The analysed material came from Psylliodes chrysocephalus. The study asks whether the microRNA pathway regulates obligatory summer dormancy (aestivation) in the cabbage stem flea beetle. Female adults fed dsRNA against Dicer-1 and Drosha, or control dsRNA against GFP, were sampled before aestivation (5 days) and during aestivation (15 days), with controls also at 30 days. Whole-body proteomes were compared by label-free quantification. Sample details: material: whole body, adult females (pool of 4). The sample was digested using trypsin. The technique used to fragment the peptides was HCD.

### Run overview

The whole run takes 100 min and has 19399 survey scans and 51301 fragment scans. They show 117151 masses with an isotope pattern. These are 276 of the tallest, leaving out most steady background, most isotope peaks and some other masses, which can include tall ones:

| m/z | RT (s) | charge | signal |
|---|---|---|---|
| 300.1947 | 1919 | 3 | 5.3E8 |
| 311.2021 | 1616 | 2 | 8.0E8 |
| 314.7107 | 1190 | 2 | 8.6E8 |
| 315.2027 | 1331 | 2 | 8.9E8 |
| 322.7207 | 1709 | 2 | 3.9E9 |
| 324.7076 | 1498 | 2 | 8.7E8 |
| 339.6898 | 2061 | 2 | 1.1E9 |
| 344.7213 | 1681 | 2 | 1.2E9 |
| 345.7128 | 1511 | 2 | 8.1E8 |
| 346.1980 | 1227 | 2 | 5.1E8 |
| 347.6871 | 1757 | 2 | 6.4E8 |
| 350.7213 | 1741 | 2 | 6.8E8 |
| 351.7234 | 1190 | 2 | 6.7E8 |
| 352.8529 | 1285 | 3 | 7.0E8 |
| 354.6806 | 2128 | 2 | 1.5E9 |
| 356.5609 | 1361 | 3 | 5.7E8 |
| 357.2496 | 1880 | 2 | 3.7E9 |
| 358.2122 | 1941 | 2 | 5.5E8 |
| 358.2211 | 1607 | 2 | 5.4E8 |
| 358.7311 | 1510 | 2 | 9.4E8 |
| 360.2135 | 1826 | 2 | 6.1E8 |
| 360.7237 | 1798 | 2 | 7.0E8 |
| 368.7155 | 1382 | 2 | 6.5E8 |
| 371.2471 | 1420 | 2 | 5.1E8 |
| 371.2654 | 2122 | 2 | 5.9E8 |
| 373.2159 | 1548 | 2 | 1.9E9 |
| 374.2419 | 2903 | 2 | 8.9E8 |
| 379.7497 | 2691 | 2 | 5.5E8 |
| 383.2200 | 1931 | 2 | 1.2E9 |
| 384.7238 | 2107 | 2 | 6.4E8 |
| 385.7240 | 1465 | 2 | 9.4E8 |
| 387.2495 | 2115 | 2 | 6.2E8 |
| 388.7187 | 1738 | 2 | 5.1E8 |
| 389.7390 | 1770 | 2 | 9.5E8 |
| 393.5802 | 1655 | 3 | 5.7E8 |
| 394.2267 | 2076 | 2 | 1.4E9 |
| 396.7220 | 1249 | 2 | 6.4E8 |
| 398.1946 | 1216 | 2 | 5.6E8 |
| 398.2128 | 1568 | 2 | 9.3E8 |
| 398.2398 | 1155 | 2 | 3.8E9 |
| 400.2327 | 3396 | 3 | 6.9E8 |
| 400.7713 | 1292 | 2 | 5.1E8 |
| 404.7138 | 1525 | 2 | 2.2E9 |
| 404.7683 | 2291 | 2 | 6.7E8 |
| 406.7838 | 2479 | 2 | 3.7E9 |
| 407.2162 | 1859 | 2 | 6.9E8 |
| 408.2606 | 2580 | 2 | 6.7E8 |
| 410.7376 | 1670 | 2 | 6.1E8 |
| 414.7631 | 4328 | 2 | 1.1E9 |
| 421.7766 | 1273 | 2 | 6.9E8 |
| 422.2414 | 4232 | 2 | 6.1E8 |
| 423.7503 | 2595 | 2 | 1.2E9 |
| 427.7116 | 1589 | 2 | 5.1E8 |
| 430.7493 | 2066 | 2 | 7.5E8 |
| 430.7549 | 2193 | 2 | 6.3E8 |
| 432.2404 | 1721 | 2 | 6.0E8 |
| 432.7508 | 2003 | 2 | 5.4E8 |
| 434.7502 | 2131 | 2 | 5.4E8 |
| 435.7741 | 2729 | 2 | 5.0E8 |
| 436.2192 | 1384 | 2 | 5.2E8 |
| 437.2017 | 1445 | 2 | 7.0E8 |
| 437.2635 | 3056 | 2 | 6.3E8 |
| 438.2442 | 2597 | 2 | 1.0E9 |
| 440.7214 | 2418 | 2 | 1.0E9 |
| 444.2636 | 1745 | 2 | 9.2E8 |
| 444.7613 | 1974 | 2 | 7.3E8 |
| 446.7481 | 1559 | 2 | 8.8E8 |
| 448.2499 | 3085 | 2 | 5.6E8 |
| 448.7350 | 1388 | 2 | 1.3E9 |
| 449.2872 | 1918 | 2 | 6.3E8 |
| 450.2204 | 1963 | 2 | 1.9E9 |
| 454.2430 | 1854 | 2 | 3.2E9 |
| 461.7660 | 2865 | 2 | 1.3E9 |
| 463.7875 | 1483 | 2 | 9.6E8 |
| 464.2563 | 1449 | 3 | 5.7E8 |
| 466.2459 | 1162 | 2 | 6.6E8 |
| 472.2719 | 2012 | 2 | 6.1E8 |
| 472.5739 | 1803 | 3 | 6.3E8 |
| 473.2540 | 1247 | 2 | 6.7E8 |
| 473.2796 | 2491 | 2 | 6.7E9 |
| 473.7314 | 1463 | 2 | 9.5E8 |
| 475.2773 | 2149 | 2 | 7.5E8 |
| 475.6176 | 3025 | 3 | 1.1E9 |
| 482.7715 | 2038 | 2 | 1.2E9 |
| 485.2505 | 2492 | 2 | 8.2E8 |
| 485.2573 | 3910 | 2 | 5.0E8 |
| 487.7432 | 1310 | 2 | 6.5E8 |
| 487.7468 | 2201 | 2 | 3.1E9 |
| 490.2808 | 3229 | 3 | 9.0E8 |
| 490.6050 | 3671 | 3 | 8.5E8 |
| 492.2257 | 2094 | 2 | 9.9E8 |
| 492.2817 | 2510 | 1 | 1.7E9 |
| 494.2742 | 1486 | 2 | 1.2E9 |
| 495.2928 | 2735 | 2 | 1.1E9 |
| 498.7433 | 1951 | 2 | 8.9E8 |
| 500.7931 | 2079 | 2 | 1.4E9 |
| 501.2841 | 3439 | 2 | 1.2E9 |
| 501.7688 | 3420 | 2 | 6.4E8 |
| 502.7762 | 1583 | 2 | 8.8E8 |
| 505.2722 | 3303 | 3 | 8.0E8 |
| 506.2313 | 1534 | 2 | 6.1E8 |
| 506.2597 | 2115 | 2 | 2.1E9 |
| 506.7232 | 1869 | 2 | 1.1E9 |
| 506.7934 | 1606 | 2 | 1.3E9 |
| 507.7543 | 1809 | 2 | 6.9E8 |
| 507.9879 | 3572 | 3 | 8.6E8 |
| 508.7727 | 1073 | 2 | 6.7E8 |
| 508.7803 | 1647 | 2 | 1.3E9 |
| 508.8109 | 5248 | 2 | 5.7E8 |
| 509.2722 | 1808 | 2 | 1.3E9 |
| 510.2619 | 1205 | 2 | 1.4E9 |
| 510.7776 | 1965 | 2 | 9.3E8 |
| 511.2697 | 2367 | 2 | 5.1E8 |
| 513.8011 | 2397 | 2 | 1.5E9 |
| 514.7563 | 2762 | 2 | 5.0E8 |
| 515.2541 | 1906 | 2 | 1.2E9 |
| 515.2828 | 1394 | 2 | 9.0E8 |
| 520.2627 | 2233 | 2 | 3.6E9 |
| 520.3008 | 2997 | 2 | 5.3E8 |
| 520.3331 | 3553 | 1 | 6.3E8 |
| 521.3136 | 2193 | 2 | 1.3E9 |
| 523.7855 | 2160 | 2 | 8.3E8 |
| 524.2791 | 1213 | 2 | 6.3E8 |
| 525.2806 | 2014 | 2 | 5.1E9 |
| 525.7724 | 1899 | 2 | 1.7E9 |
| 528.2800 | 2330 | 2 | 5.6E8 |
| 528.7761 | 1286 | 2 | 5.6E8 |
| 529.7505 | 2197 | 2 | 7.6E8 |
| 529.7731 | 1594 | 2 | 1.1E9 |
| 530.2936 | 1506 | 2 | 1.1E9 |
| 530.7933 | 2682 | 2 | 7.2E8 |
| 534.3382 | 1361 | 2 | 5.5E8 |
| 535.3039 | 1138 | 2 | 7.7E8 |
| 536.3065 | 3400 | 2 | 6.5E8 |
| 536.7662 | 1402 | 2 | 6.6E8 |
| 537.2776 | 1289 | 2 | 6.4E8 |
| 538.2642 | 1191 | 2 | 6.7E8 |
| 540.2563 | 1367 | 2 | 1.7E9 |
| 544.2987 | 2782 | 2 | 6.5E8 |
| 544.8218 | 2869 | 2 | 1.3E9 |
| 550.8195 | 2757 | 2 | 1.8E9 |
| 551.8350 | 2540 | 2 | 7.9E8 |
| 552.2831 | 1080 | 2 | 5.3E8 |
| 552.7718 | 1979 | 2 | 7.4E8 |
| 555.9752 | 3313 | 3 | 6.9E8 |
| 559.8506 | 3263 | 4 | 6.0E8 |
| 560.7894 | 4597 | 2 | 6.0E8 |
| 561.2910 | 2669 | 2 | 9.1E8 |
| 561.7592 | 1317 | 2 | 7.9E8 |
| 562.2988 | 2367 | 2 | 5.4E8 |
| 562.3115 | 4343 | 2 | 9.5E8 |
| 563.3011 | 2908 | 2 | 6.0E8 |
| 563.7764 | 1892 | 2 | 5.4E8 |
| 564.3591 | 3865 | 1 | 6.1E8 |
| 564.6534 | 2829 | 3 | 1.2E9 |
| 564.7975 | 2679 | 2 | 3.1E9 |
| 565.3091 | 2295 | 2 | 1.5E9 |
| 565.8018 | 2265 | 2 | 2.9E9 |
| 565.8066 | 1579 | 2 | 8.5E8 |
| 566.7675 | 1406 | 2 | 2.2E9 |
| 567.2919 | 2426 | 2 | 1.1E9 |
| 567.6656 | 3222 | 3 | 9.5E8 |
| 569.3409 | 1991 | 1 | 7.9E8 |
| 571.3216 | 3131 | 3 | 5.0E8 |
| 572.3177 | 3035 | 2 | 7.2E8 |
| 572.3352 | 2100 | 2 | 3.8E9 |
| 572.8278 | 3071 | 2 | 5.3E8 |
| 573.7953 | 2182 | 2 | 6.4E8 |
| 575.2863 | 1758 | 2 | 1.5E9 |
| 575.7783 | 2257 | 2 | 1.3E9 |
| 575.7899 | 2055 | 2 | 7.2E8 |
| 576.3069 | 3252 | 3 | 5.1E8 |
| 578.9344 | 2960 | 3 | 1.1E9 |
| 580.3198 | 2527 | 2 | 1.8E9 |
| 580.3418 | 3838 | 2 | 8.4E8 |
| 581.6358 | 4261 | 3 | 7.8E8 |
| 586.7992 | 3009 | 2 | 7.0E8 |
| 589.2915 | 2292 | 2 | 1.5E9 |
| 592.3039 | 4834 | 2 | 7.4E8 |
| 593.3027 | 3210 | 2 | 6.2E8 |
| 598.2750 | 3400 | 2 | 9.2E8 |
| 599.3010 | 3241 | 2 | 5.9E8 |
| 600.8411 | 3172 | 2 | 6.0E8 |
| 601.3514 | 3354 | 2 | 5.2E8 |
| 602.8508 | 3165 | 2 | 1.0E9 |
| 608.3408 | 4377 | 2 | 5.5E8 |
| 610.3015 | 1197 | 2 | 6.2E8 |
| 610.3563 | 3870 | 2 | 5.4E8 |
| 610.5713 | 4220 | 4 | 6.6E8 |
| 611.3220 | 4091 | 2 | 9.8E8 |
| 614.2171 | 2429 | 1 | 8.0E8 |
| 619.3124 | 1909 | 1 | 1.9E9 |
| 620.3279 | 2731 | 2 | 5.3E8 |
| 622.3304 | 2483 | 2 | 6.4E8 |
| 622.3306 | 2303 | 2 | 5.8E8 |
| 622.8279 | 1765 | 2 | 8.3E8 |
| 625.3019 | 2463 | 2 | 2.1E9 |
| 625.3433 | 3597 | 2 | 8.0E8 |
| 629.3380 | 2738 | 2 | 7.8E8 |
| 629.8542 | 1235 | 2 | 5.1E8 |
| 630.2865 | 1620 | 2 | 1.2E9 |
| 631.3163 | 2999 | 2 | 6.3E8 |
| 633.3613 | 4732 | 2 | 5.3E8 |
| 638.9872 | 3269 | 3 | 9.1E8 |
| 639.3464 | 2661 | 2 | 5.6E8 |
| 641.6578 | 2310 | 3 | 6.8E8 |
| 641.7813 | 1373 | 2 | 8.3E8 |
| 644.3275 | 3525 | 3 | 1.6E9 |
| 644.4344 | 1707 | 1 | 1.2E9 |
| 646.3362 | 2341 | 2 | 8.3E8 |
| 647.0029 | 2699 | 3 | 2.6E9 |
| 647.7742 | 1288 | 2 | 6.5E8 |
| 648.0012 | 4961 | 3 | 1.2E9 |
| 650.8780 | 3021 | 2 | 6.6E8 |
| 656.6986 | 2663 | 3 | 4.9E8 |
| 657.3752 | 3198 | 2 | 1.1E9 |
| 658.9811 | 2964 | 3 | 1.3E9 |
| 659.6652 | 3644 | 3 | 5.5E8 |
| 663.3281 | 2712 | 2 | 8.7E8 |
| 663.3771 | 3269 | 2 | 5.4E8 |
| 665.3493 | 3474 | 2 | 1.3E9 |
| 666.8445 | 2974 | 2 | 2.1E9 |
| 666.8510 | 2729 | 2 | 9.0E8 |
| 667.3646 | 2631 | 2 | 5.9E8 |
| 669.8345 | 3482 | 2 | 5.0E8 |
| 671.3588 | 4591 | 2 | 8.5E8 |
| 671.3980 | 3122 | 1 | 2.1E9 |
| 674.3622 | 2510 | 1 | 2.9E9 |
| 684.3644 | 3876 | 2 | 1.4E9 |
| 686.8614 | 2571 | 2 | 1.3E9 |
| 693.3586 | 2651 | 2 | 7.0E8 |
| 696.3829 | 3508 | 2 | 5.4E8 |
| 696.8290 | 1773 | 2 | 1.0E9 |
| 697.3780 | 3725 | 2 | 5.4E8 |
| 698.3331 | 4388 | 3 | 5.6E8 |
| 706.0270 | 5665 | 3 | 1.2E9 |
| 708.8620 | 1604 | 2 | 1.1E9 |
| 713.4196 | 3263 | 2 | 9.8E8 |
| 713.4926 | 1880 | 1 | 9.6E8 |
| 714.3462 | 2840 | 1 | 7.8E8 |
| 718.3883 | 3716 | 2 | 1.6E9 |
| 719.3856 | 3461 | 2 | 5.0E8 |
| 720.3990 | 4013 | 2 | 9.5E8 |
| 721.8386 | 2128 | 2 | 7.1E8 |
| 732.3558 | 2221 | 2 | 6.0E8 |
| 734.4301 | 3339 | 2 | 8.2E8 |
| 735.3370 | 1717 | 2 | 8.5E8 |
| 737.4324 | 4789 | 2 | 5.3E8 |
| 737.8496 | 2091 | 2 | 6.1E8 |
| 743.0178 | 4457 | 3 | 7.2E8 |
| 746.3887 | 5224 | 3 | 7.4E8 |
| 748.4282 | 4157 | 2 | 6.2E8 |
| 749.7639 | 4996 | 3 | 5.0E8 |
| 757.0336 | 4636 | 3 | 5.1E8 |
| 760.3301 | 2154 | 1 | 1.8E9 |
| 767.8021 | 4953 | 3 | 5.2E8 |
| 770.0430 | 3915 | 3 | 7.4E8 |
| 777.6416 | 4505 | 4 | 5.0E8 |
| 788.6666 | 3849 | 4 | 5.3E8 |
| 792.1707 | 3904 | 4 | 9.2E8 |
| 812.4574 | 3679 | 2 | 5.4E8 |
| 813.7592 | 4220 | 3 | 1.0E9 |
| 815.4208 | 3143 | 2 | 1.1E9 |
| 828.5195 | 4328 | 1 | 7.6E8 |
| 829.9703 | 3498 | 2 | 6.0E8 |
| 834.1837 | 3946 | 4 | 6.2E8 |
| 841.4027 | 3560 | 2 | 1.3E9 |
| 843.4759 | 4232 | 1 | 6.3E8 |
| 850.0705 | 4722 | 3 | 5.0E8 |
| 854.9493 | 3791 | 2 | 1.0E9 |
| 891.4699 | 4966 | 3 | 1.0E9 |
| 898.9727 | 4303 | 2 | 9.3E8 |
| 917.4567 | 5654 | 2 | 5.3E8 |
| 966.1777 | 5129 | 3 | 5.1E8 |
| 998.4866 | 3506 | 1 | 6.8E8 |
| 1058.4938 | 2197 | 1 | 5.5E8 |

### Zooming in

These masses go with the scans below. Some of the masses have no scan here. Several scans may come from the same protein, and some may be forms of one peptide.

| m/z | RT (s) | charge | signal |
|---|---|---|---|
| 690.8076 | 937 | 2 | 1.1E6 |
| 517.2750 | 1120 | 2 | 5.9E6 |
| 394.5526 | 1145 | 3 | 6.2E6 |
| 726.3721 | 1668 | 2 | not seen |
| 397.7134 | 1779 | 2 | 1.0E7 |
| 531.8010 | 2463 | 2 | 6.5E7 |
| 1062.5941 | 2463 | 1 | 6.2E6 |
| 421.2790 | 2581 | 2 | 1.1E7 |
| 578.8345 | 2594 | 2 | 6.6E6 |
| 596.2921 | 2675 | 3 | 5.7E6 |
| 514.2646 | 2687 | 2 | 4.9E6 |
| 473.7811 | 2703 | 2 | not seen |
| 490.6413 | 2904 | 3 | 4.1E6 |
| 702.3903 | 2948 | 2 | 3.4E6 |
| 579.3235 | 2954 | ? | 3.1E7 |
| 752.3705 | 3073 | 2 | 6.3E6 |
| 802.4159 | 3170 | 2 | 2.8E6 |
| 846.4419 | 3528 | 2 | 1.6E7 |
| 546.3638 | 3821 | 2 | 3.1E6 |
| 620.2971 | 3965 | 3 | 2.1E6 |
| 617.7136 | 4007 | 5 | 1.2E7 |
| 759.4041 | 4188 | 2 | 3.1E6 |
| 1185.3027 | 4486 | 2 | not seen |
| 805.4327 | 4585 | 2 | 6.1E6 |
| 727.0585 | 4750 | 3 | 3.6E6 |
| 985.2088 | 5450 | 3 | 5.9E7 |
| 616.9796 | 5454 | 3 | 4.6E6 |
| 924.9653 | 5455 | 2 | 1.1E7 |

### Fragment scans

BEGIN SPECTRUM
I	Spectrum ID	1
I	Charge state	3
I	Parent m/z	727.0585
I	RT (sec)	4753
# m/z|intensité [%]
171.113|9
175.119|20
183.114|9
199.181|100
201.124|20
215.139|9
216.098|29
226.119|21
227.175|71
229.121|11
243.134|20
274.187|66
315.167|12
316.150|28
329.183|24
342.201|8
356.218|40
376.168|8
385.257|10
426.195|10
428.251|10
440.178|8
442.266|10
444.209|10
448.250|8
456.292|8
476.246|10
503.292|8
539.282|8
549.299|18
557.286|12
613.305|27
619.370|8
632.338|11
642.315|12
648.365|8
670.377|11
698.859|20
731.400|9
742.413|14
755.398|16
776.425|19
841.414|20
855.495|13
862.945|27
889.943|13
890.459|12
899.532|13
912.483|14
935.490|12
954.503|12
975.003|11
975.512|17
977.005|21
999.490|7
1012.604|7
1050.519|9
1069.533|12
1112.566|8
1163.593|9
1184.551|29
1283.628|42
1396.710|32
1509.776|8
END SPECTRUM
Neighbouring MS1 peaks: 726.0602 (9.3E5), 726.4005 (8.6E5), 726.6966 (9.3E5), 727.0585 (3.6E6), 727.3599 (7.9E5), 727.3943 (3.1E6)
Candidates, best first: {"ILEVSQIIVDDIIDHSDVR": "confident, 99%"}
Protein: Terpene synthase (PSYICH_LOCUS5, A0A9P0CH82)
Assignments:
* 175.119 = y1
* 199.181 = a2
* 201.124 = int. EV-CO
* 215.139 = int. LE-CO
* 216.098 = int. SQ
* 227.175 = b2
* 229.121 = int. EV
* 243.134 = int. LE
* 274.187 = y2
* 315.167 = int. VSQ
* 316.150 = int. EVS
* 329.183 = int. SQI
* 342.201 = int. LEV
* 356.218 = b3
* 428.251 = int. VSQI
* 442.266 = int. SQII
* 444.209 = int. EVSQ
* 476.246 = y4
* 613.305 = y5
* 642.315 = y11^2
* 670.377 = b6
* 698.859 = y12^2
* 755.398 = y13^2
* 841.414 = y7
* 862.945 = y15^2
* 912.483 = y16^2
* 954.503 = y8
* 977.005 = y17^2
* 1069.533 = y9
* 1184.551 = y10
* 1283.628 = y11
* 1396.710 = y12
* 1509.776 = y13

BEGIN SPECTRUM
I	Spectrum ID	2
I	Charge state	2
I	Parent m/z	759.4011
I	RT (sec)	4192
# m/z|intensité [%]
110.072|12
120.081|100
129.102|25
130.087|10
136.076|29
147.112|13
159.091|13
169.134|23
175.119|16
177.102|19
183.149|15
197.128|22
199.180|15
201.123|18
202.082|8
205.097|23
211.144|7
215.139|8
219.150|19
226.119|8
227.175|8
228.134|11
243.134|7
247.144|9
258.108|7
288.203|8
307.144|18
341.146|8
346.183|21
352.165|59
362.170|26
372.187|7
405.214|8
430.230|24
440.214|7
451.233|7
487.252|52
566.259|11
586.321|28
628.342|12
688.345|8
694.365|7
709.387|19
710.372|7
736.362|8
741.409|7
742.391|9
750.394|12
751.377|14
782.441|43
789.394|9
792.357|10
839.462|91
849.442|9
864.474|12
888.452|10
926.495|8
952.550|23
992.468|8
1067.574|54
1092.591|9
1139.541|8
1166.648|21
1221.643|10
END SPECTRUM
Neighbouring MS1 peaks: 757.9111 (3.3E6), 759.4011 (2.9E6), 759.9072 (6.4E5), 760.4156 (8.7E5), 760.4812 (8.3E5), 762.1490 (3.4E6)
Candidates, best first: {"GFFVDIGPVVGPADK": "confident, 99%"}
Protein: 1-acylglycerol-3-phosphate O-acyltransferase ABHD5 (PSYICH_LOCUS6118, A0A9P0CSK3)
Assignments:
* 120.081 = imm. F
* 129.102 = y1-H2O
* 130.087 = y1-NH3
* 147.112 = y1
* 169.134 = int. PV-CO
* 177.102 = a2
* 197.128 = int. PV
* 205.097 = b2
* 219.150 = int. FV-CO
* 226.119 = int. GPA
* 247.144 = int. FV
* 341.146 = int. GPAD
* 352.165 = b3
* 362.170 = int. FVD
* 430.230 = y4
* 451.233 = b4
* 487.252 = y5
* 566.259 = b5
* 586.321 = y6
* 736.362 = b7
* 750.394 = precursor-H2O^2
* 782.441 = y8
* 839.462 = y9
* 952.550 = y10
* 1067.574 = y11
* 1166.648 = y12

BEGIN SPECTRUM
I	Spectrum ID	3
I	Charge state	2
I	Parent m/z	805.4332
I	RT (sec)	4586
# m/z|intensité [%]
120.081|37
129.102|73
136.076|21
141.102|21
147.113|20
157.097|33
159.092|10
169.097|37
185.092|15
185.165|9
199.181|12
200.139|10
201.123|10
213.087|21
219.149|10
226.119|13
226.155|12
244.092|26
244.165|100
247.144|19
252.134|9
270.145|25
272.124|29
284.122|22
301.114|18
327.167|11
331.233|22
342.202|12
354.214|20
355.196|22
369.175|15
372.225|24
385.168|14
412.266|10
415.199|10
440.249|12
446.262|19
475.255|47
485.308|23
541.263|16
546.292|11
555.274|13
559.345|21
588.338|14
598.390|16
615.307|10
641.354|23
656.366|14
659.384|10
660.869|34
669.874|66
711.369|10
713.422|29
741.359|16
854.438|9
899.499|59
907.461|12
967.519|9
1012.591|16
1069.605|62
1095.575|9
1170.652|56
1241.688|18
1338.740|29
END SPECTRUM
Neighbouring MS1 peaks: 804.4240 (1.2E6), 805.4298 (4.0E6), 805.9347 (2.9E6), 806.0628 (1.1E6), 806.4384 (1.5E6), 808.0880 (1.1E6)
Candidates, best first: {"GVDPATGLWDIIQPK": "confident, 99%"}
Protein: Tetraspanin (PSYICH_LOCUS15241, A0A9P0DEV9)
Assignments:
* 129.102 = a2
* 141.102 = int. PA-CO
* 147.113 = y1
* 157.097 = b2
* 159.092 = imm. W
* 169.097 = int. PA
* 185.092 = int. DP-CO
* 213.087 = int. DP
* 226.119 = int. QP
* 226.155 = y2-H2O
* 244.165 = y2
* 252.134 = int. PAT-H2O
* 270.145 = int. PAT
* 272.124 = b3
* 284.122 = int. DPA
* 327.167 = int. PATG
* 342.202 = int. DII
* 354.214 = y3-H2O
* 355.196 = y3-NH3
* 369.175 = b4
* 372.225 = y3
* 415.199 = int. LWD
* 440.249 = int. PATGL
* 485.308 = y4
* 541.263 = b6
* 598.390 = y5
* 660.869 = y12-H2O^2
* 669.874 = y12^2
* 711.369 = b8
* 713.422 = y6
* 899.499 = y7
* 1012.591 = y8
* 1069.605 = y9
* 1170.652 = y10
* 1241.688 = y11
* 1338.740 = y12

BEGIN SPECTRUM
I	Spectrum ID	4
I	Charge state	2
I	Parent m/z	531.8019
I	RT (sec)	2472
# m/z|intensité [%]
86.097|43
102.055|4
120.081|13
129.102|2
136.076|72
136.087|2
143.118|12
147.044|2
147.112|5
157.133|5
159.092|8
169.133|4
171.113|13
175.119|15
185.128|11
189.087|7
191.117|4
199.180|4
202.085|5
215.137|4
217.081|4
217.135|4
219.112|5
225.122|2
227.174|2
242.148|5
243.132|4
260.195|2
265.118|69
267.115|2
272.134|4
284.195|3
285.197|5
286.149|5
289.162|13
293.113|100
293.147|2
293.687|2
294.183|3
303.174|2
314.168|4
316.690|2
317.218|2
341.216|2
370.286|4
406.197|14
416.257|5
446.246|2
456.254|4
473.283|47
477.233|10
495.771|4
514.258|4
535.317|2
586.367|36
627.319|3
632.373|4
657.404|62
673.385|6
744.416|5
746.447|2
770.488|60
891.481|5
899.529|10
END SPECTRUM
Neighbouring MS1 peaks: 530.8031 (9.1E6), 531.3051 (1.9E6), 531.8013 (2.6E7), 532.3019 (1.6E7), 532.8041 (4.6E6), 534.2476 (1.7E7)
Candidates, best first: {"YEIAIGLQR": "confident, 99%"}
Protein: 60S ribosomal protein L36 (PSYICH_LOCUS12552, A0A9P0D9F5)
Assignments:
* 86.097 = imm. L/I
* 102.055 = imm. E
* 136.076 = imm. Y
* 143.118 = int. IG-CO
* 157.133 = int. IA-CO
* 171.113 = int. IG
* 175.119 = y1
* 185.128 = int. IA
* 215.137 = int. EI-CO
* 225.122 = int. EI-H2O
* 242.148 = int. LQ
* 243.132 = int. EI
* 265.118 = a2
* 284.195 = int. IGL
* 286.149 = y2-NH3
* 293.113 = b2
* 293.687 = y5^2
* 303.174 = y2
* 314.168 = int. EIA
* 406.197 = b3
* 416.257 = y3
* 456.254 = y4-NH3
* 473.283 = y4
* 477.233 = b4
* 586.367 = y5
* 657.404 = y6
* 770.488 = y7
* 899.529 = y8

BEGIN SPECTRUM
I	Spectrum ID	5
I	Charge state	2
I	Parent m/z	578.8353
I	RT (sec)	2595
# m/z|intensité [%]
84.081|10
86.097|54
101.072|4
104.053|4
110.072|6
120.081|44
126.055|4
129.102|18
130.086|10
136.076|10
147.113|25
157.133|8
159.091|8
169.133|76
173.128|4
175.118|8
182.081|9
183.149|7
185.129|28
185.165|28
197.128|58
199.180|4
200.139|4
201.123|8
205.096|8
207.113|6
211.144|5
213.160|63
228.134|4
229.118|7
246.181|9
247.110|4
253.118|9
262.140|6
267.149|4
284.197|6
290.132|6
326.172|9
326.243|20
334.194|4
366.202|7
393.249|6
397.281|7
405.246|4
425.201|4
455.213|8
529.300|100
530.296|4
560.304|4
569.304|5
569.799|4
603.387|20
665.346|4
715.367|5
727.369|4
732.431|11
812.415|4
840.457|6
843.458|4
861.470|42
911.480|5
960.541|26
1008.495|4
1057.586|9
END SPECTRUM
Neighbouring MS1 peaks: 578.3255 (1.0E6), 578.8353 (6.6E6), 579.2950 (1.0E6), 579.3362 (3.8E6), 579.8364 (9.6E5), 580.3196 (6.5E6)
Candidates, best first: {"VPVEEPLFVK": "confident, 99%"}
Protein: Calponin-homology (CH) domain-containing protein (PSYICH_LOCUS10313, A0A9P0CZX9)
Assignments:
* 84.081 = imm. K-NH3
* 86.097 = imm. L/I
* 120.081 = imm. F
* 129.102 = y1-H2O
* 130.086 = y1-NH3
* 147.113 = y1
* 169.133 = a2
* 183.149 = int. PL-CO
* 197.128 = b2
* 201.123 = int. VE-CO
* 211.144 = int. PL
* 229.118 = int. VE
* 246.181 = y2
* 326.172 = int. PVE
* 393.249 = y3
* 455.213 = int. PVEE
* 529.300 = y9^2
* 603.387 = y5
* 665.346 = int. PVEEPL
* 732.431 = y6
* 843.458 = y7-H2O
* 861.470 = y7
* 911.480 = b8
* 960.541 = y8
* 1057.586 = y9

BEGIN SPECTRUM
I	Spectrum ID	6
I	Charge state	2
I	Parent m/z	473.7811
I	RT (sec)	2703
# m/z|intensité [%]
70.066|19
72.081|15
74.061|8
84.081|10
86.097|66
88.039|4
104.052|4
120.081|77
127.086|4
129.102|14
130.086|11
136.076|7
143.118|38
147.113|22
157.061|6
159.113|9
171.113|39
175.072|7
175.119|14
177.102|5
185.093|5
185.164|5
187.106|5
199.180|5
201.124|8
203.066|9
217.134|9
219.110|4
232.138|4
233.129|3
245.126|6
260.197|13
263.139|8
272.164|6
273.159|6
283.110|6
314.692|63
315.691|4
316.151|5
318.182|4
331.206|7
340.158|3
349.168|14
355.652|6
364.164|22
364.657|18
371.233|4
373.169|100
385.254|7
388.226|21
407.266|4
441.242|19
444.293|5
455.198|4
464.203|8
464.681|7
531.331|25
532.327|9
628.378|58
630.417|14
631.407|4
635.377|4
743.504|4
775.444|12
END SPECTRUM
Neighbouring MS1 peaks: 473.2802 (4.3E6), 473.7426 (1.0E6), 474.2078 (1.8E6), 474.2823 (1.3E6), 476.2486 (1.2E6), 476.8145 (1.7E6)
Candidates, best first: {"SDIVSAIIK via the M+1 peak": "unlikely, 30%", "something unlisted": "likely, 70%"}
Protein: ubiquitinyl hydrolase 1 (PSYICH_LOCUS11380, A0A9P0D6B1), if the peptide is right
Assignments:
* 72.081 = imm. V
* 84.081 = imm. K-NH3
* 86.097 = imm. L/I
* 88.039 = imm. D
* 129.102 = y1-H2O
* 130.086 = y1-NH3
* 147.113 = y1
* 175.072 = a2
* 203.066 = b2
* 260.197 = y2
* 316.151 = b3
* 630.417 = y6
* 743.504 = y7

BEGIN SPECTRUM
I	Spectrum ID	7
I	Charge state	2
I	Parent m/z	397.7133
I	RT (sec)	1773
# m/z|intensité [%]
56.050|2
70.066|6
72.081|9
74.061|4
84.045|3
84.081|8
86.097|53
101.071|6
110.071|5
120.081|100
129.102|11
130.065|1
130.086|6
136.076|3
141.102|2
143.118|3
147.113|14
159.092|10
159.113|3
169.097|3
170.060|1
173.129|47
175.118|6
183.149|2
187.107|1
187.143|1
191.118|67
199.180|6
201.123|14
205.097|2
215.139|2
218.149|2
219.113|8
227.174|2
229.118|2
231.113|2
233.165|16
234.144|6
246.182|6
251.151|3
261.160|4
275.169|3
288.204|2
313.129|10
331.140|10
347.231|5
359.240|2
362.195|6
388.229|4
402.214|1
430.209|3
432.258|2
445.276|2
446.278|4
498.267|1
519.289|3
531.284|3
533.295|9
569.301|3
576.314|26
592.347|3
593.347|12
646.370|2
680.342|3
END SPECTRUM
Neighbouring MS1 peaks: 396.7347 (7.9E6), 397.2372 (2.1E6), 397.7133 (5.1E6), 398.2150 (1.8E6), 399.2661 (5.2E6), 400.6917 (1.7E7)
Candidates, best first: {"AFGSWVK": "confident, 99%"}
Protein: Tetraspanin (PSYICH_LOCUS15241, A0A9P0DEV9)
Assignments:
* 72.081 = imm. V
* 84.081 = imm. K-NH3
* 120.081 = imm. F
* 129.102 = y1-H2O
* 130.086 = y1-NH3
* 147.113 = y1
* 159.092 = imm. W
* 191.118 = a2
* 205.097 = int. FG
* 219.113 = b2
* 246.182 = y2
* 313.129 = int. GSW-H2O
* 331.140 = int. GSW
* 362.195 = y6^2
* 430.209 = int. GSWV
* 432.258 = y3
* 519.289 = y4
* 576.314 = y5

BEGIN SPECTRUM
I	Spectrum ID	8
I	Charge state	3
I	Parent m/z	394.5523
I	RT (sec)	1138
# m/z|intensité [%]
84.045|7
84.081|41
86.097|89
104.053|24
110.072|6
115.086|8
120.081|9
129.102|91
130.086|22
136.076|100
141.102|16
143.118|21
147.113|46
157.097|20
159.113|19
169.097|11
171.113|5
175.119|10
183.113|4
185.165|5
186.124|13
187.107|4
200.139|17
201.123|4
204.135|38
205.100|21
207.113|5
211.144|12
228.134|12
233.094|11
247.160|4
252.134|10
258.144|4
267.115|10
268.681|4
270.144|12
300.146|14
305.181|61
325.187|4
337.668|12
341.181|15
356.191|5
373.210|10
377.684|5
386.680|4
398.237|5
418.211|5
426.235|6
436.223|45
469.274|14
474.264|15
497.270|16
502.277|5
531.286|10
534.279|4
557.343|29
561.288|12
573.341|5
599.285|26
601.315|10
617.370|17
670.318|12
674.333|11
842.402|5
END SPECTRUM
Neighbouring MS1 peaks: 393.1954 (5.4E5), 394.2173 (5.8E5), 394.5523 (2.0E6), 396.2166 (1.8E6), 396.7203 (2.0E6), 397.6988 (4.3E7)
Candidates, best first: unassigned

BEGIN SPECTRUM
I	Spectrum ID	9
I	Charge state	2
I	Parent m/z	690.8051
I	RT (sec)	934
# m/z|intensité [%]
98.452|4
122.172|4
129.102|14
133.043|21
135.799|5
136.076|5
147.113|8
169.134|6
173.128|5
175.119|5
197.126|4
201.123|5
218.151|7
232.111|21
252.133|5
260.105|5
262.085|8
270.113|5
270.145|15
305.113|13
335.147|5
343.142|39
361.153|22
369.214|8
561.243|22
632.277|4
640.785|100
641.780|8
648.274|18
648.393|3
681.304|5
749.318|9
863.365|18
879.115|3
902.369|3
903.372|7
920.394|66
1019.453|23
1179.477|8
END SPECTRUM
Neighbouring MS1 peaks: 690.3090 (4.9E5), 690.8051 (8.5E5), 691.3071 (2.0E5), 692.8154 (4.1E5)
Candidates, best first: {"VTC(cam)VGNTSPEC(cam)R via the M+1 peak": "confident, 99%"}
Protein: Uncharacterized protein (PSYICH_LOCUS5812, A0A9P0CUI4)
Assignments:
* 133.043 = imm. C(cam)
* 173.128 = a2
* 175.119 = y1
* 201.123 = b2
* 232.111 = int. C(cam)V-CO
* 260.105 = int. C(cam)V
* 262.085 = int. TC(cam)
* 335.147 = y2
* 343.142 = b3-H2O
* 361.153 = b3
* 561.243 = y4
* 648.274 = y5
* 681.304 = precursor-H2O^2
* 749.318 = y6
* 863.365 = y7
* 902.369 = y8-H2O
* 903.372 = y8-H2O 13C
* 920.394 = y8
* 1019.453 = y9
* 1179.477 = y10

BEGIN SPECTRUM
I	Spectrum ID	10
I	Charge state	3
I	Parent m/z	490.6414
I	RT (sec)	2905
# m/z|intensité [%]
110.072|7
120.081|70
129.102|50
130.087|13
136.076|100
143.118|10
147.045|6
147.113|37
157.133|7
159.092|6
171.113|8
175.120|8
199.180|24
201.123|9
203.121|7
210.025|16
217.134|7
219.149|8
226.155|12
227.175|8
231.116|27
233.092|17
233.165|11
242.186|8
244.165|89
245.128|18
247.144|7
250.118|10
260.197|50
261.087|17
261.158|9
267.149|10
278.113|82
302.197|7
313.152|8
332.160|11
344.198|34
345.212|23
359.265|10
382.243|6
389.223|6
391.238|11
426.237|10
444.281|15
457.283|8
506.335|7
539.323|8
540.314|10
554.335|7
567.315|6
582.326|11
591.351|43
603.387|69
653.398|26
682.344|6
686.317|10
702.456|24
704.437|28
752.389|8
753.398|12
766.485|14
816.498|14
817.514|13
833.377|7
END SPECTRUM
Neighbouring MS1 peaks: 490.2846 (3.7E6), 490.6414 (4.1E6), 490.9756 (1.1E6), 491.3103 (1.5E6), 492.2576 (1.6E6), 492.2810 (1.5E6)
Candidates, best first: {"VKPTGGILLFVTPK": "confident, 99%"}
Protein: Alpha-galactosidase (PSYICH_LOCUS485, A0A9P0G5B0)
Assignments:
* 120.081 = imm. F
* 129.102 = y1-H2O
* 130.087 = y1-NH3
* 147.113 = y1
* 226.155 = y2-H2O
* 244.165 = y2
* 313.152 = int. PTGG
* 345.212 = y3
* 426.237 = int. PTGGI
* 444.281 = y4
* 539.323 = int. PTGGIL
* 540.314 = b6
* 591.351 = y5
* 653.398 = b7
* 704.437 = y6
* 766.485 = b8
* 817.514 = y7

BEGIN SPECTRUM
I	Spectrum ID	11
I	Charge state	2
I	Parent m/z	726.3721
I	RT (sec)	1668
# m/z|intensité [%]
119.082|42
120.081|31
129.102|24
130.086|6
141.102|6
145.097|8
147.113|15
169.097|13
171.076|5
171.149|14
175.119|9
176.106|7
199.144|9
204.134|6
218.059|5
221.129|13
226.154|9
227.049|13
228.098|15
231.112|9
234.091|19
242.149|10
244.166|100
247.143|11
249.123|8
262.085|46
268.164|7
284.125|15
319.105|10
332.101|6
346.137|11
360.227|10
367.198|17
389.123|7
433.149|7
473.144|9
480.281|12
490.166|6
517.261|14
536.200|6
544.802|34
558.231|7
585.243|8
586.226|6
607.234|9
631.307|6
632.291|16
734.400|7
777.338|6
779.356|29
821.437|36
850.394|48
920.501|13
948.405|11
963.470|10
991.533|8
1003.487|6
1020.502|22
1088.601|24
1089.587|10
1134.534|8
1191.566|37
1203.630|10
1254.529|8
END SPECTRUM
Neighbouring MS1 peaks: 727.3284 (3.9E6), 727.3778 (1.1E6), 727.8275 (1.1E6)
Candidates, best first: {"FTDPAVSQSASTIK": "confident, 99%"}
Protein: Calponin-homology (CH) domain-containing protein (PSYICH_LOCUS10313, A0A9P0CZX9)
Assignments:
* 120.081 = imm. F
* 129.102 = y1-H2O
* 130.086 = y1-NH3
* 147.113 = y1
* 221.129 = a2
* 231.112 = b2-H2O
* 249.123 = b2
* 268.164 = int. PAV
* 284.125 = int. DPA
* 346.137 = b3-H2O
* 544.802 = y11^2
* 631.307 = b6
* 734.400 = y7
* 821.437 = y8
* 920.501 = y9
* 991.533 = y10
* 1088.601 = y11
* 1203.630 = y12
Probably mixed in: TC(cam)GNGLAFDASDPK (2+), giving y2 244.166, b2 262.085, b3 319.105, b4 433.149, y5 517.261, y6 632.291, y7 779.356, y8 850.394, y10 1020.502, y11 1134.534, y12 1191.566

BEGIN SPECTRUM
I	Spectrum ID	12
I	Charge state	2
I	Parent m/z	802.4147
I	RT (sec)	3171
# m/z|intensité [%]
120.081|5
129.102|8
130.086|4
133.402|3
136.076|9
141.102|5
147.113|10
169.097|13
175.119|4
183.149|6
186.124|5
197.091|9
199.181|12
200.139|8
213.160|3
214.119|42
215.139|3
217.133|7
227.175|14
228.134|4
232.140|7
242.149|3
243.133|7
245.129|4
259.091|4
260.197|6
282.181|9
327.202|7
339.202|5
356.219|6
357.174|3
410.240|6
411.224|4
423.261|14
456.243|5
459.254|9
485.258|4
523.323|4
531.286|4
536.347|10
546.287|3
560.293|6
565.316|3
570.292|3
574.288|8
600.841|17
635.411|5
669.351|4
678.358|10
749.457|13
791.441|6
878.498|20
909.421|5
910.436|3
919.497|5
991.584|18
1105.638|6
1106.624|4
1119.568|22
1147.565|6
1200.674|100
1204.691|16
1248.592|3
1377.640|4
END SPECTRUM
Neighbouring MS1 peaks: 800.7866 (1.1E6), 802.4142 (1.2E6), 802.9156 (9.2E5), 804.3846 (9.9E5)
Candidates, best first: {"LLEEPLSEFSPQSK": "confident, 99%"}
Protein: Calponin-homology (CH) domain-containing protein (PSYICH_LOCUS10313, A0A9P0CZX9)
Assignments:
* 120.081 = imm. F
* 129.102 = y1-H2O
* 130.086 = y1-NH3
* 147.113 = y1
* 199.181 = a2
* 227.175 = b2
* 356.219 = b3
* 459.254 = y4
* 485.258 = b4
* 546.287 = y5
* 560.293 = y10^2
* 909.421 = y8
* 1119.568 = y10
* 1248.592 = y11
* 1377.640 = y12

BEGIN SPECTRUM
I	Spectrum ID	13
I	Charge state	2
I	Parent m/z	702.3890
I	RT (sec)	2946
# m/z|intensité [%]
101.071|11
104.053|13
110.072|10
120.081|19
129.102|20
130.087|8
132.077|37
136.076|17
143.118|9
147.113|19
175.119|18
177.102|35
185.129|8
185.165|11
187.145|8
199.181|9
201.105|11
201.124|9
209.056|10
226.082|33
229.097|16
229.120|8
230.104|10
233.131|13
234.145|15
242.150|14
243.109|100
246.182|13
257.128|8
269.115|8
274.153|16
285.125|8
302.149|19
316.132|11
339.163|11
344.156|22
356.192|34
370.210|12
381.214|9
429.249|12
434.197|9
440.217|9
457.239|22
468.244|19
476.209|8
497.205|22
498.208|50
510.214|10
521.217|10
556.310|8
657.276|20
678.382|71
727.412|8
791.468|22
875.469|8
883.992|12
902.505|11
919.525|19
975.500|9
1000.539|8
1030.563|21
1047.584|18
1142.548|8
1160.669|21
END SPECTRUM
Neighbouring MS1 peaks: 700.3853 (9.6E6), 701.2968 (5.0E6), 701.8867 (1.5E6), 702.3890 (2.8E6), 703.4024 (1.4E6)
Candidates, best first: {"NQLQQLPLSFSK via the M+1 peak": "confident, 99%"}
Protein: Leucine-rich repeat-containing protein 59 (PSYICH_LOCUS1295, A0A9P0G6D4)
Assignments:
* 101.071 = imm. Q
* 120.081 = imm. F
* 129.102 = y1-H2O
* 130.087 = y1-NH3
* 147.113 = y1
* 201.124 = int. LS
* 226.082 = b2-NH3
* 234.145 = y2
* 242.150 = int. QL
* 243.109 = b2
* 339.163 = b3-NH3
* 356.192 = b3
* 370.210 = int. QLQ
* 381.214 = y3
* 468.244 = y4
* 678.382 = y6
* 791.468 = y7
* 902.505 = y8-NH3
* 919.525 = y8
* 1030.563 = y9-NH3
* 1047.584 = y9
* 1160.669 = y10

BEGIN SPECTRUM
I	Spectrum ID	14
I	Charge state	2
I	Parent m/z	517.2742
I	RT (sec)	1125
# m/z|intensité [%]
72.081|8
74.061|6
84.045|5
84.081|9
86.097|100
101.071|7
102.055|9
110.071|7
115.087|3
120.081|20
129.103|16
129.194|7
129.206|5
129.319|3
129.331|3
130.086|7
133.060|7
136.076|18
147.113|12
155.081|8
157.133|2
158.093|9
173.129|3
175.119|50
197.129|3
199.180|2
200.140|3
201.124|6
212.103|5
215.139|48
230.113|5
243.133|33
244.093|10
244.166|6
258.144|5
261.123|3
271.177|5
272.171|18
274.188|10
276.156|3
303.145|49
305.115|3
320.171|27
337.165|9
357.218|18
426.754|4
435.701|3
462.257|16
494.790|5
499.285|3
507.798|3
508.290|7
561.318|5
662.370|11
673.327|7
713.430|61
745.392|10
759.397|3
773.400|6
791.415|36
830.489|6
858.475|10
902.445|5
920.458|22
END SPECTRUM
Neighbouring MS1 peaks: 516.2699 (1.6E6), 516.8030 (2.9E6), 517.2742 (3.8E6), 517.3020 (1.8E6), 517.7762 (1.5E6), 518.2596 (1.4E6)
Candidates, best first: {"IEETVSVEK": "confident, 99%"}
Protein: Calponin-homology (CH) domain-containing protein (PSYICH_LOCUS10313, A0A9P0CZX9)
Assignments:
* 72.081 = imm. V
* 74.061 = imm. T
* 84.045 = imm. E-H2O
* 84.081 = imm. K-NH3
* 86.097 = imm. L/I
* 102.055 = imm. E
* 129.103 = y1-H2O
* 130.086 = y1-NH3
* 147.113 = y1
* 173.129 = int. TV-CO
* 201.124 = int. TV
* 215.139 = a2
* 243.133 = b2
* 258.144 = y2-H2O
* 276.156 = y2
* 357.218 = y3-H2O
* 462.257 = y4
* 561.318 = y5
* 662.370 = y6
* 773.400 = y7-H2O
* 791.415 = y7
* 902.445 = y8-H2O
* 920.458 = y8

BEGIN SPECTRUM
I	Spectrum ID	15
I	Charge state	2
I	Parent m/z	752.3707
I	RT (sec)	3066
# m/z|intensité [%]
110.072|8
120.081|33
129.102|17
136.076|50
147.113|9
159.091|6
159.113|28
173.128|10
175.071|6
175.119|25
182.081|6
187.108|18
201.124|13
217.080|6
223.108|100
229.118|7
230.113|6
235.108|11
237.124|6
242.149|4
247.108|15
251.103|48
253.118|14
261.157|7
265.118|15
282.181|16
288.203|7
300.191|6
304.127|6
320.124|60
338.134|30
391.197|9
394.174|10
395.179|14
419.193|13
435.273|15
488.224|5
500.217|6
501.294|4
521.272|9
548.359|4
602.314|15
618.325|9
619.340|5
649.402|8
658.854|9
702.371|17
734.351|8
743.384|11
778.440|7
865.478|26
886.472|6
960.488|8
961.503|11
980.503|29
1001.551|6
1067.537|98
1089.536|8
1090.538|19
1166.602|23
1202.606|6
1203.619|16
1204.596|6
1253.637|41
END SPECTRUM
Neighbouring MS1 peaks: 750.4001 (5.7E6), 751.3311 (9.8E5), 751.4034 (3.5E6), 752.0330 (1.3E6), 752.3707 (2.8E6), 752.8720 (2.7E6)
Candidates, best first: {"SYSVSDSETIFLR": "confident, 99%"}
Protein: Alpha-galactosidase (PSYICH_LOCUS485, A0A9P0G5B0)
Assignments:
* 120.081 = imm. F
* 136.076 = imm. Y
* 159.113 = int. SV-CO
* 175.119 = y1
* 187.108 = int. SV
* 217.080 = int. SE
* 223.108 = a2
* 251.103 = b2
* 261.157 = int. IF
* 288.203 = y2
* 320.124 = b3-H2O
* 338.134 = b3
* 419.193 = b4-H2O
* 435.273 = y3
* 548.359 = y4
* 649.402 = y5
* 778.440 = y6
* 865.478 = y7
* 980.503 = y8
* 1067.537 = y9
* 1166.602 = y10
* 1253.637 = y11

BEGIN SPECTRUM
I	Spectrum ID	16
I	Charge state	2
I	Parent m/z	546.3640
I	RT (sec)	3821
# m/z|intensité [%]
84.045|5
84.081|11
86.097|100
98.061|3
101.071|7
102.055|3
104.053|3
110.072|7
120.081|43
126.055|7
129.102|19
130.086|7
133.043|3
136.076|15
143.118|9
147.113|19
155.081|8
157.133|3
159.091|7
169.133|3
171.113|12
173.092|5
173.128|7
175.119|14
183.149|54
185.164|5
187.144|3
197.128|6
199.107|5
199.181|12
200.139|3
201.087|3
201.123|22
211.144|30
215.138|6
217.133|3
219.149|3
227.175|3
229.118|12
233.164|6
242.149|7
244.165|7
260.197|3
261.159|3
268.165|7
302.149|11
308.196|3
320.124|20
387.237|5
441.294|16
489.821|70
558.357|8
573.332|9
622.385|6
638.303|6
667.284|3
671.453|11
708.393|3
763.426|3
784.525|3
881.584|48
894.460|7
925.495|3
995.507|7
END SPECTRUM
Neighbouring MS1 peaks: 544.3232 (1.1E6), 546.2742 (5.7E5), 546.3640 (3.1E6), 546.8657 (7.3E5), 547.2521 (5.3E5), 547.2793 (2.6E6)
Candidates, best first: {"LPPILGIQLK": "confident, 99%"}
Protein: ubiquitinyl hydrolase 1 (PSYICH_LOCUS11380, A0A9P0D6B1)
Assignments:
* 84.045 = imm. Q-NH3
* 84.081 = imm. K-NH3
* 86.097 = imm. L/I
* 101.071 = imm. Q
* 129.102 = y1-H2O
* 130.086 = y1-NH3
* 143.118 = int. LG-CO
* 147.113 = y1
* 171.113 = int. LG
* 183.149 = a2
* 199.181 = int. IL-CO
* 211.144 = b2
* 227.175 = int. IL
* 242.149 = int. IQ
* 260.197 = y2
* 308.196 = b3
* 441.294 = y8^2
* 489.821 = y9^2
* 558.357 = y5
* 671.453 = y6
* 784.525 = y7
* 881.584 = y8

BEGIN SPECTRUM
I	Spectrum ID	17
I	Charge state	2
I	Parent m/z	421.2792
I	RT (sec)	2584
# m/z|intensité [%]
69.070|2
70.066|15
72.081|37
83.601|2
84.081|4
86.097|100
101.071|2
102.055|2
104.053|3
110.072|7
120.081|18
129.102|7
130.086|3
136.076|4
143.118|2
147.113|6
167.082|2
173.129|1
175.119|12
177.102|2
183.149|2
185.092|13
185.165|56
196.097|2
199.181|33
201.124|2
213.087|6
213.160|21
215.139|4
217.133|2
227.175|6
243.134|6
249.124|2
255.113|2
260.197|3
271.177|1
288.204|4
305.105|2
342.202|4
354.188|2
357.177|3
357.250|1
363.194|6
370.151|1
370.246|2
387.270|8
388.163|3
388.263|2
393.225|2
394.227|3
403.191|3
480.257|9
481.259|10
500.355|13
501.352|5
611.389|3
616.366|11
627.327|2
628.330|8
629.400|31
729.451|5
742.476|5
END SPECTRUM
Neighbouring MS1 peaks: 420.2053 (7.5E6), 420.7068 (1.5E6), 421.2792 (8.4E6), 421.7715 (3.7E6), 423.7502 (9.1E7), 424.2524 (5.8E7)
Candidates, best first: {"VLEIVLR": "confident, 99%"}
Protein: ubiquitinyl hydrolase 1 (PSYICH_LOCUS11380, A0A9P0D6B1)
Assignments:
* 72.081 = imm. V
* 86.097 = imm. L/I
* 102.055 = imm. E
* 175.119 = y1
* 185.165 = a2
* 213.160 = b2
* 215.139 = int. LE-CO
* 243.134 = int. LE
* 271.177 = y2-NH3
* 288.204 = y2
* 342.202 = b3
* 370.246 = y3-NH3
* 387.270 = y3
* 500.355 = y4
* 611.389 = y5-H2O
* 629.400 = y5
* 742.476 = y6

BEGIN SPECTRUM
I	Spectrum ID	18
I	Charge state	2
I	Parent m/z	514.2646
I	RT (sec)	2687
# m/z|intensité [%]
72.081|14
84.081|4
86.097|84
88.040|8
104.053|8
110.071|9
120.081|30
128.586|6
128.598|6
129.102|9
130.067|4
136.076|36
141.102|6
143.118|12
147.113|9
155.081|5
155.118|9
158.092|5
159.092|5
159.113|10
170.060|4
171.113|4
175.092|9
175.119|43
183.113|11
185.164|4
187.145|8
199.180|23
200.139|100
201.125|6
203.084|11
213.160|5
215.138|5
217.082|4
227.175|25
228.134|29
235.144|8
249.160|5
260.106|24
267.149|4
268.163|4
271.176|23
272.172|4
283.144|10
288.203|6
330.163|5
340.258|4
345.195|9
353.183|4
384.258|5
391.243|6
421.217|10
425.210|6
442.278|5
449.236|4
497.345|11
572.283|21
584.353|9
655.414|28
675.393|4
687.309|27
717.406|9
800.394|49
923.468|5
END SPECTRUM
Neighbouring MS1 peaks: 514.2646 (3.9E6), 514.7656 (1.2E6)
Candidates, best first: {"NIIDFYSR": "confident, 99%"}
Protein: Leucine-rich repeat-containing protein 59 (PSYICH_LOCUS1295, A0A9P0G6D4)
Assignments:
* 86.097 = imm. L/I
* 88.040 = imm. D
* 120.081 = imm. F
* 136.076 = imm. Y
* 158.092 = y1-NH3
* 175.119 = y1
* 199.180 = int. II-CO
* 200.139 = a2
* 227.175 = int. II
* 228.134 = b2
* 425.210 = y3
* 572.283 = y4
* 687.309 = y5
* 800.394 = y6

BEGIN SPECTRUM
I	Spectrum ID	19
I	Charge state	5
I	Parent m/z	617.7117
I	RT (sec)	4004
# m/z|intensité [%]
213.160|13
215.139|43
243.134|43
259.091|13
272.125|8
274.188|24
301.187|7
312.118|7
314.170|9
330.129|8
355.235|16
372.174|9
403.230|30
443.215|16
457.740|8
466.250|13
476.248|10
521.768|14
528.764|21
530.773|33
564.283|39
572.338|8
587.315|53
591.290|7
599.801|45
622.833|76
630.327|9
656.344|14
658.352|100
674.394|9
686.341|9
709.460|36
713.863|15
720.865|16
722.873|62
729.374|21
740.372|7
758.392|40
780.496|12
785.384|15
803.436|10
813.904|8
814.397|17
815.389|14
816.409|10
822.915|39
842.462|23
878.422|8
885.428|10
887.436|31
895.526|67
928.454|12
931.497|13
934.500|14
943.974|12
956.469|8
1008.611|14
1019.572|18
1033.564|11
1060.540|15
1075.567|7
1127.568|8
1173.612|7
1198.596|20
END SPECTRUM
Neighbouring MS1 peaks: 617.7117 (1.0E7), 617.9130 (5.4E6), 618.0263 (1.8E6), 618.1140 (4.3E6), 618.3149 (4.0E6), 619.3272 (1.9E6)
Candidates, best first: no peptide assigned
A peptide near this m/z would explain some peaks: LVVSSENLIDAPVIVGPK (3+), giving b2 213.160, y3 301.187, y7 709.460, b7 729.374, y8 780.496, b8 842.462, y9 895.526, y10 1008.611

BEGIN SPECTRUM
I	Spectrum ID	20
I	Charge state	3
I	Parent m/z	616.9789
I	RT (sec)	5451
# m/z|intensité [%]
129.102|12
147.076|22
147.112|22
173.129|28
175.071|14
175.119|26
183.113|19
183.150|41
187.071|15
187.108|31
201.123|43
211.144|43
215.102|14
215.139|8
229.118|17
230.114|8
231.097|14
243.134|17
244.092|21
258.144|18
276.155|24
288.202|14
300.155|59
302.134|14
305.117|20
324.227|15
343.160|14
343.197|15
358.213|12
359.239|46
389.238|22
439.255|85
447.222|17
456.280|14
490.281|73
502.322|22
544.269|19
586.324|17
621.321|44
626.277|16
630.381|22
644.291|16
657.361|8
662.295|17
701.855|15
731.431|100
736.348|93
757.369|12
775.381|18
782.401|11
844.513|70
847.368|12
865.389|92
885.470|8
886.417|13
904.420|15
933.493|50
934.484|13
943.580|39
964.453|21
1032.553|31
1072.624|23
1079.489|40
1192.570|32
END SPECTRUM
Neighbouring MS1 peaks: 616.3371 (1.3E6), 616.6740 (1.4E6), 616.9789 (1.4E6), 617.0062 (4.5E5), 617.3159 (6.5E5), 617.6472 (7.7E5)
Candidates, best first: {"ADIFPLLDVEDMMALR": "confident, 99%"}
Protein: Calponin-homology (CH) domain-containing protein (PSYICH_LOCUS10313, A0A9P0CZX9)
Assignments:
* 175.119 = y1
* 187.071 = b2
* 288.202 = y2
* 300.155 = b3
* 324.227 = int. PLL
* 358.213 = int. IFP
* 359.239 = y3
* 439.255 = int. PLLD
* 447.222 = b4
* 490.281 = y4
* 544.269 = b5
* 621.321 = y5
* 657.361 = b6
* 701.855 = y12^2
* 736.348 = y6
* 775.381 = y13^2
* 865.389 = y7
* 885.470 = b8
* 964.453 = y8
* 1079.489 = y9
* 1192.570 = y10

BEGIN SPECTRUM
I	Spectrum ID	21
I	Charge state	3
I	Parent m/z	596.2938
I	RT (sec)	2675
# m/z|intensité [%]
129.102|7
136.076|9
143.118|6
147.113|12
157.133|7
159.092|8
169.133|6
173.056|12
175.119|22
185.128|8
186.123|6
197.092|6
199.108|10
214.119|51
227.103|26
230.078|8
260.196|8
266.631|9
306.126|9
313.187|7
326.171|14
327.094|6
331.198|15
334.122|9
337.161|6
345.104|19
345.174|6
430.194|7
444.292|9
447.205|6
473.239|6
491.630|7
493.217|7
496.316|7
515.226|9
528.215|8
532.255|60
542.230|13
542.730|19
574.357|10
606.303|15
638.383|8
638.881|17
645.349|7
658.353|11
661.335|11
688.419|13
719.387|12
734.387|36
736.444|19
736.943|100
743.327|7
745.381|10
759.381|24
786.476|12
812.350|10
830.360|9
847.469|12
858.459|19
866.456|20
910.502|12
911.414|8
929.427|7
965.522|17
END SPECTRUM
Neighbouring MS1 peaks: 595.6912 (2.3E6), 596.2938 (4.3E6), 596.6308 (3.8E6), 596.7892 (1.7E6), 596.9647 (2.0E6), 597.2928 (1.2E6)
Candidates, best first: {"AQHFC(cam)VSVVNIPMER": "confident, 99%"}
Protein: Uncharacterized protein (PSYICH_LOCUS5812, A0A9P0CUI4)
Assignments:
* 175.119 = y1
* 266.631 = y4^2
* 313.187 = int. VVN
* 337.161 = b3
* 515.226 = y4-NH3
* 532.255 = y4
* 743.327 = b6
* 759.381 = y6
* 812.350 = b7-H2O
* 830.360 = b7
* 858.459 = y7
* 911.414 = b8-H2O
* 929.427 = b8

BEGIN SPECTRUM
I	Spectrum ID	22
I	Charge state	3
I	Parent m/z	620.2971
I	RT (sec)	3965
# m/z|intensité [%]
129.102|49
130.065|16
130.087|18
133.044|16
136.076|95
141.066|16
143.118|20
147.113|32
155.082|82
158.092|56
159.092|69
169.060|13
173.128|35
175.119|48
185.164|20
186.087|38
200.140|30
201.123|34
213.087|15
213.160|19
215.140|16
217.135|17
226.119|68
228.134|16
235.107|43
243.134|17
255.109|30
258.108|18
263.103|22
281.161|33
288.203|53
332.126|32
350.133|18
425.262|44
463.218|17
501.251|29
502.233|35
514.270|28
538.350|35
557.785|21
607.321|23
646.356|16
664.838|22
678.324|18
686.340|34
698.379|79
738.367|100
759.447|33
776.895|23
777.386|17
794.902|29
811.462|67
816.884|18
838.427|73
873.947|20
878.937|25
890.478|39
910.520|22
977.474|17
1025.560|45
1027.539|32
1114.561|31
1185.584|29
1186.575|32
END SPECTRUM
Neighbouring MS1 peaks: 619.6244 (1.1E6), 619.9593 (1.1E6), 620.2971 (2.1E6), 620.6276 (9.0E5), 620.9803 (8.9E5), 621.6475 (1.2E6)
Candidates, best first: {"GPAMEWC(cam)DVLC(cam)LHLR via the M+2 peak": "confident, 99%"}
Protein: ubiquitinyl hydrolase 1 (PSYICH_LOCUS11380, A0A9P0D6B1)
Assignments:
* 133.044 = imm. C(cam)
* 155.082 = b2
* 158.092 = y1-NH3
* 159.092 = imm. W
* 175.119 = y1
* 226.119 = b3
* 288.203 = y2
* 332.126 = int. AME
* 425.262 = y3
* 538.350 = y4
* 686.340 = y10^2
* 698.379 = y5
* 811.462 = y6
* 1025.560 = y8
* 1185.584 = y9

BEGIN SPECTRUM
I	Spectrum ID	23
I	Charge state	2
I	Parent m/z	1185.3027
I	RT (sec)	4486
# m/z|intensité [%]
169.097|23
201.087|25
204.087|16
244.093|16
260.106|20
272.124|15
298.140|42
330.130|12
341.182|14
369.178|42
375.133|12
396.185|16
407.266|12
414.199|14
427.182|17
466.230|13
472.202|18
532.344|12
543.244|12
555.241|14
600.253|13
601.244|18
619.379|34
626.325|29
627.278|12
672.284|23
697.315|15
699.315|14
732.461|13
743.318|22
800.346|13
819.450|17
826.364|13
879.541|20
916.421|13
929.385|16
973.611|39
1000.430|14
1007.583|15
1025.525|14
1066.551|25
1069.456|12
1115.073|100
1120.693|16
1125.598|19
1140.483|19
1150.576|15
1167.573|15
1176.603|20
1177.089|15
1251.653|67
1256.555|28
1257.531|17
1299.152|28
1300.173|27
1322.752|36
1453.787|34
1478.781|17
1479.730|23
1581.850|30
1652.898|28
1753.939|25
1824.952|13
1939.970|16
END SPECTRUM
Candidates, best first: unidentified
A peptide near this m/z would explain some peaks: VAMQDATAQMAMLQFISSGLKK (2+), giving y5 532.344, y6 619.379, y7 732.461, b9 916.421, y9 1007.583, y12 1322.752, y13 1453.787, y14 1581.850, y16 1753.939

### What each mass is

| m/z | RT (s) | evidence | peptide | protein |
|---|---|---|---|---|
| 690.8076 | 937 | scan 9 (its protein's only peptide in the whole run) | VTC(cam)VGNTSPEC(cam)R via the M+1 peak | Uncharacterized protein (A0A9P0CUI4) (rests on one peptide) |
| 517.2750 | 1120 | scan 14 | IEETVSVEK | Calponin-homology (CH) domain-containing protein (A0A9P0CZX9) |
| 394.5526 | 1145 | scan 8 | unknown | - |
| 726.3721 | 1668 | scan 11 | FTDPAVSQSASTIK | Calponin-homology (CH) domain-containing protein (A0A9P0CZX9) |
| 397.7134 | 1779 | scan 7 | AFGSWVK | Tetraspanin (A0A9P0DEV9) |
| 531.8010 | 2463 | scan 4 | YEIAIGLQR | 60S ribosomal protein L36 (A0A9P0D9F5) |
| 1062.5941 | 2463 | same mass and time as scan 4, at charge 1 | YEIAIGLQR | 60S ribosomal protein L36 (A0A9P0D9F5) |
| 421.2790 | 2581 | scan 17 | VLEIVLR | ubiquitinyl hydrolase 1 (A0A9P0D6B1) |
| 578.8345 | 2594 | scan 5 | VPVEEPLFVK | Calponin-homology (CH) domain-containing protein (A0A9P0CZX9) |
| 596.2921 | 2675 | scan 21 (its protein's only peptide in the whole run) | AQHFC(cam)VSVVNIPMER | Uncharacterized protein (A0A9P0CUI4) (rests on one peptide) |
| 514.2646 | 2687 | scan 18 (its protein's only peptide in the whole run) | NIIDFYSR | Leucine-rich repeat-containing protein 59 (A0A9P0G6D4) (rests on one peptide) |
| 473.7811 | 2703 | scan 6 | SDIVSAIIK via the M+1 peak (only a guess) | ubiquitinyl hydrolase 1 (A0A9P0D6B1), if the peptide is right |
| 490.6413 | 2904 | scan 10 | VKPTGGILLFVTPK | Alpha-galactosidase (A0A9P0G5B0) |
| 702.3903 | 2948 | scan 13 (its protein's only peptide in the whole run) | NQLQQLPLSFSK via the M+1 peak | Leucine-rich repeat-containing protein 59 (A0A9P0G6D4) (rests on one peptide) |
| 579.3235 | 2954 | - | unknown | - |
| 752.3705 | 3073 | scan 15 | SYSVSDSETIFLR | Alpha-galactosidase (A0A9P0G5B0) |
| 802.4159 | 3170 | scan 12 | LLEEPLSEFSPQSK | Calponin-homology (CH) domain-containing protein (A0A9P0CZX9) |
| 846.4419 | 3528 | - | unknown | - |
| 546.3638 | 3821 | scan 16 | LPPILGIQLK | ubiquitinyl hydrolase 1 (A0A9P0D6B1) |
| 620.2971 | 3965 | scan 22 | GPAMEWC(cam)DVLC(cam)LHLR via the M+2 peak | ubiquitinyl hydrolase 1 (A0A9P0D6B1) |
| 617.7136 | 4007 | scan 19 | unknown | - |
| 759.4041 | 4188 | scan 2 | GFFVDIGPVVGPADK | 1-acylglycerol-3-phosphate O-acyltransferase ABHD5 (A0A9P0CSK3) |
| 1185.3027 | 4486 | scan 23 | unknown | - |
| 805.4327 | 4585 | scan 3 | GVDPATGLWDIIQPK | Tetraspanin (A0A9P0DEV9) |
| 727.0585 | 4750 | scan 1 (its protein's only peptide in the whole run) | ILEVSQIIVDDIIDHSDVR | Terpene synthase (A0A9P0CH82) (rests on one peptide) |
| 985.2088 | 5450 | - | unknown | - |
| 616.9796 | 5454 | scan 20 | ADIFPLLDVEDMMALR | Calponin-homology (CH) domain-containing protein (A0A9P0CZX9) |
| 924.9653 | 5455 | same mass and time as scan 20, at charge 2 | ADIFPLLDVEDMMALR | Calponin-homology (CH) domain-containing protein (A0A9P0CZX9) |

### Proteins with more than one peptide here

- Scans 3 and 7: 2 peptides of Tetraspanin (PSYICH_LOCUS15241, A0A9P0DEV9). These scans cover residues 129-143 and 332-338 of its 376 residues.
- Scans 5, 11, 12, 14 and 20: 5 peptides of Calponin-homology (CH) domain-containing protein (PSYICH_LOCUS10313, A0A9P0CZX9). These scans cover residues 1419-1432, 1723-1732, 3423-3431, 3494-3507 and 3576-3591 of its 3614 residues.
- Scans 9 and 21: 2 peptides of Uncharacterized protein (PSYICH_LOCUS5812, A0A9P0CUI4). These scans cover residues 638-649 and 1136-1150 of its 1175 residues.
- Scans 10 and 15: 2 peptides of Alpha-galactosidase (PSYICH_LOCUS485, A0A9P0G5B0). These scans cover residues 388-414 of its 414 residues.
- Scans 13 and 18: 2 peptides of Leucine-rich repeat-containing protein 59 (PSYICH_LOCUS1295, A0A9P0G6D4). These scans cover residues 91-102 and 139-146 of its 335 residues.
- Scans 16, 17 and 22: 3 peptides of ubiquitinyl hydrolase 1 (PSYICH_LOCUS11380, A0A9P0D6B1). These scans cover residues 370-376, 1745-1754 and 2010-2024 of its 2473 residues. Scan 6 may belong here too.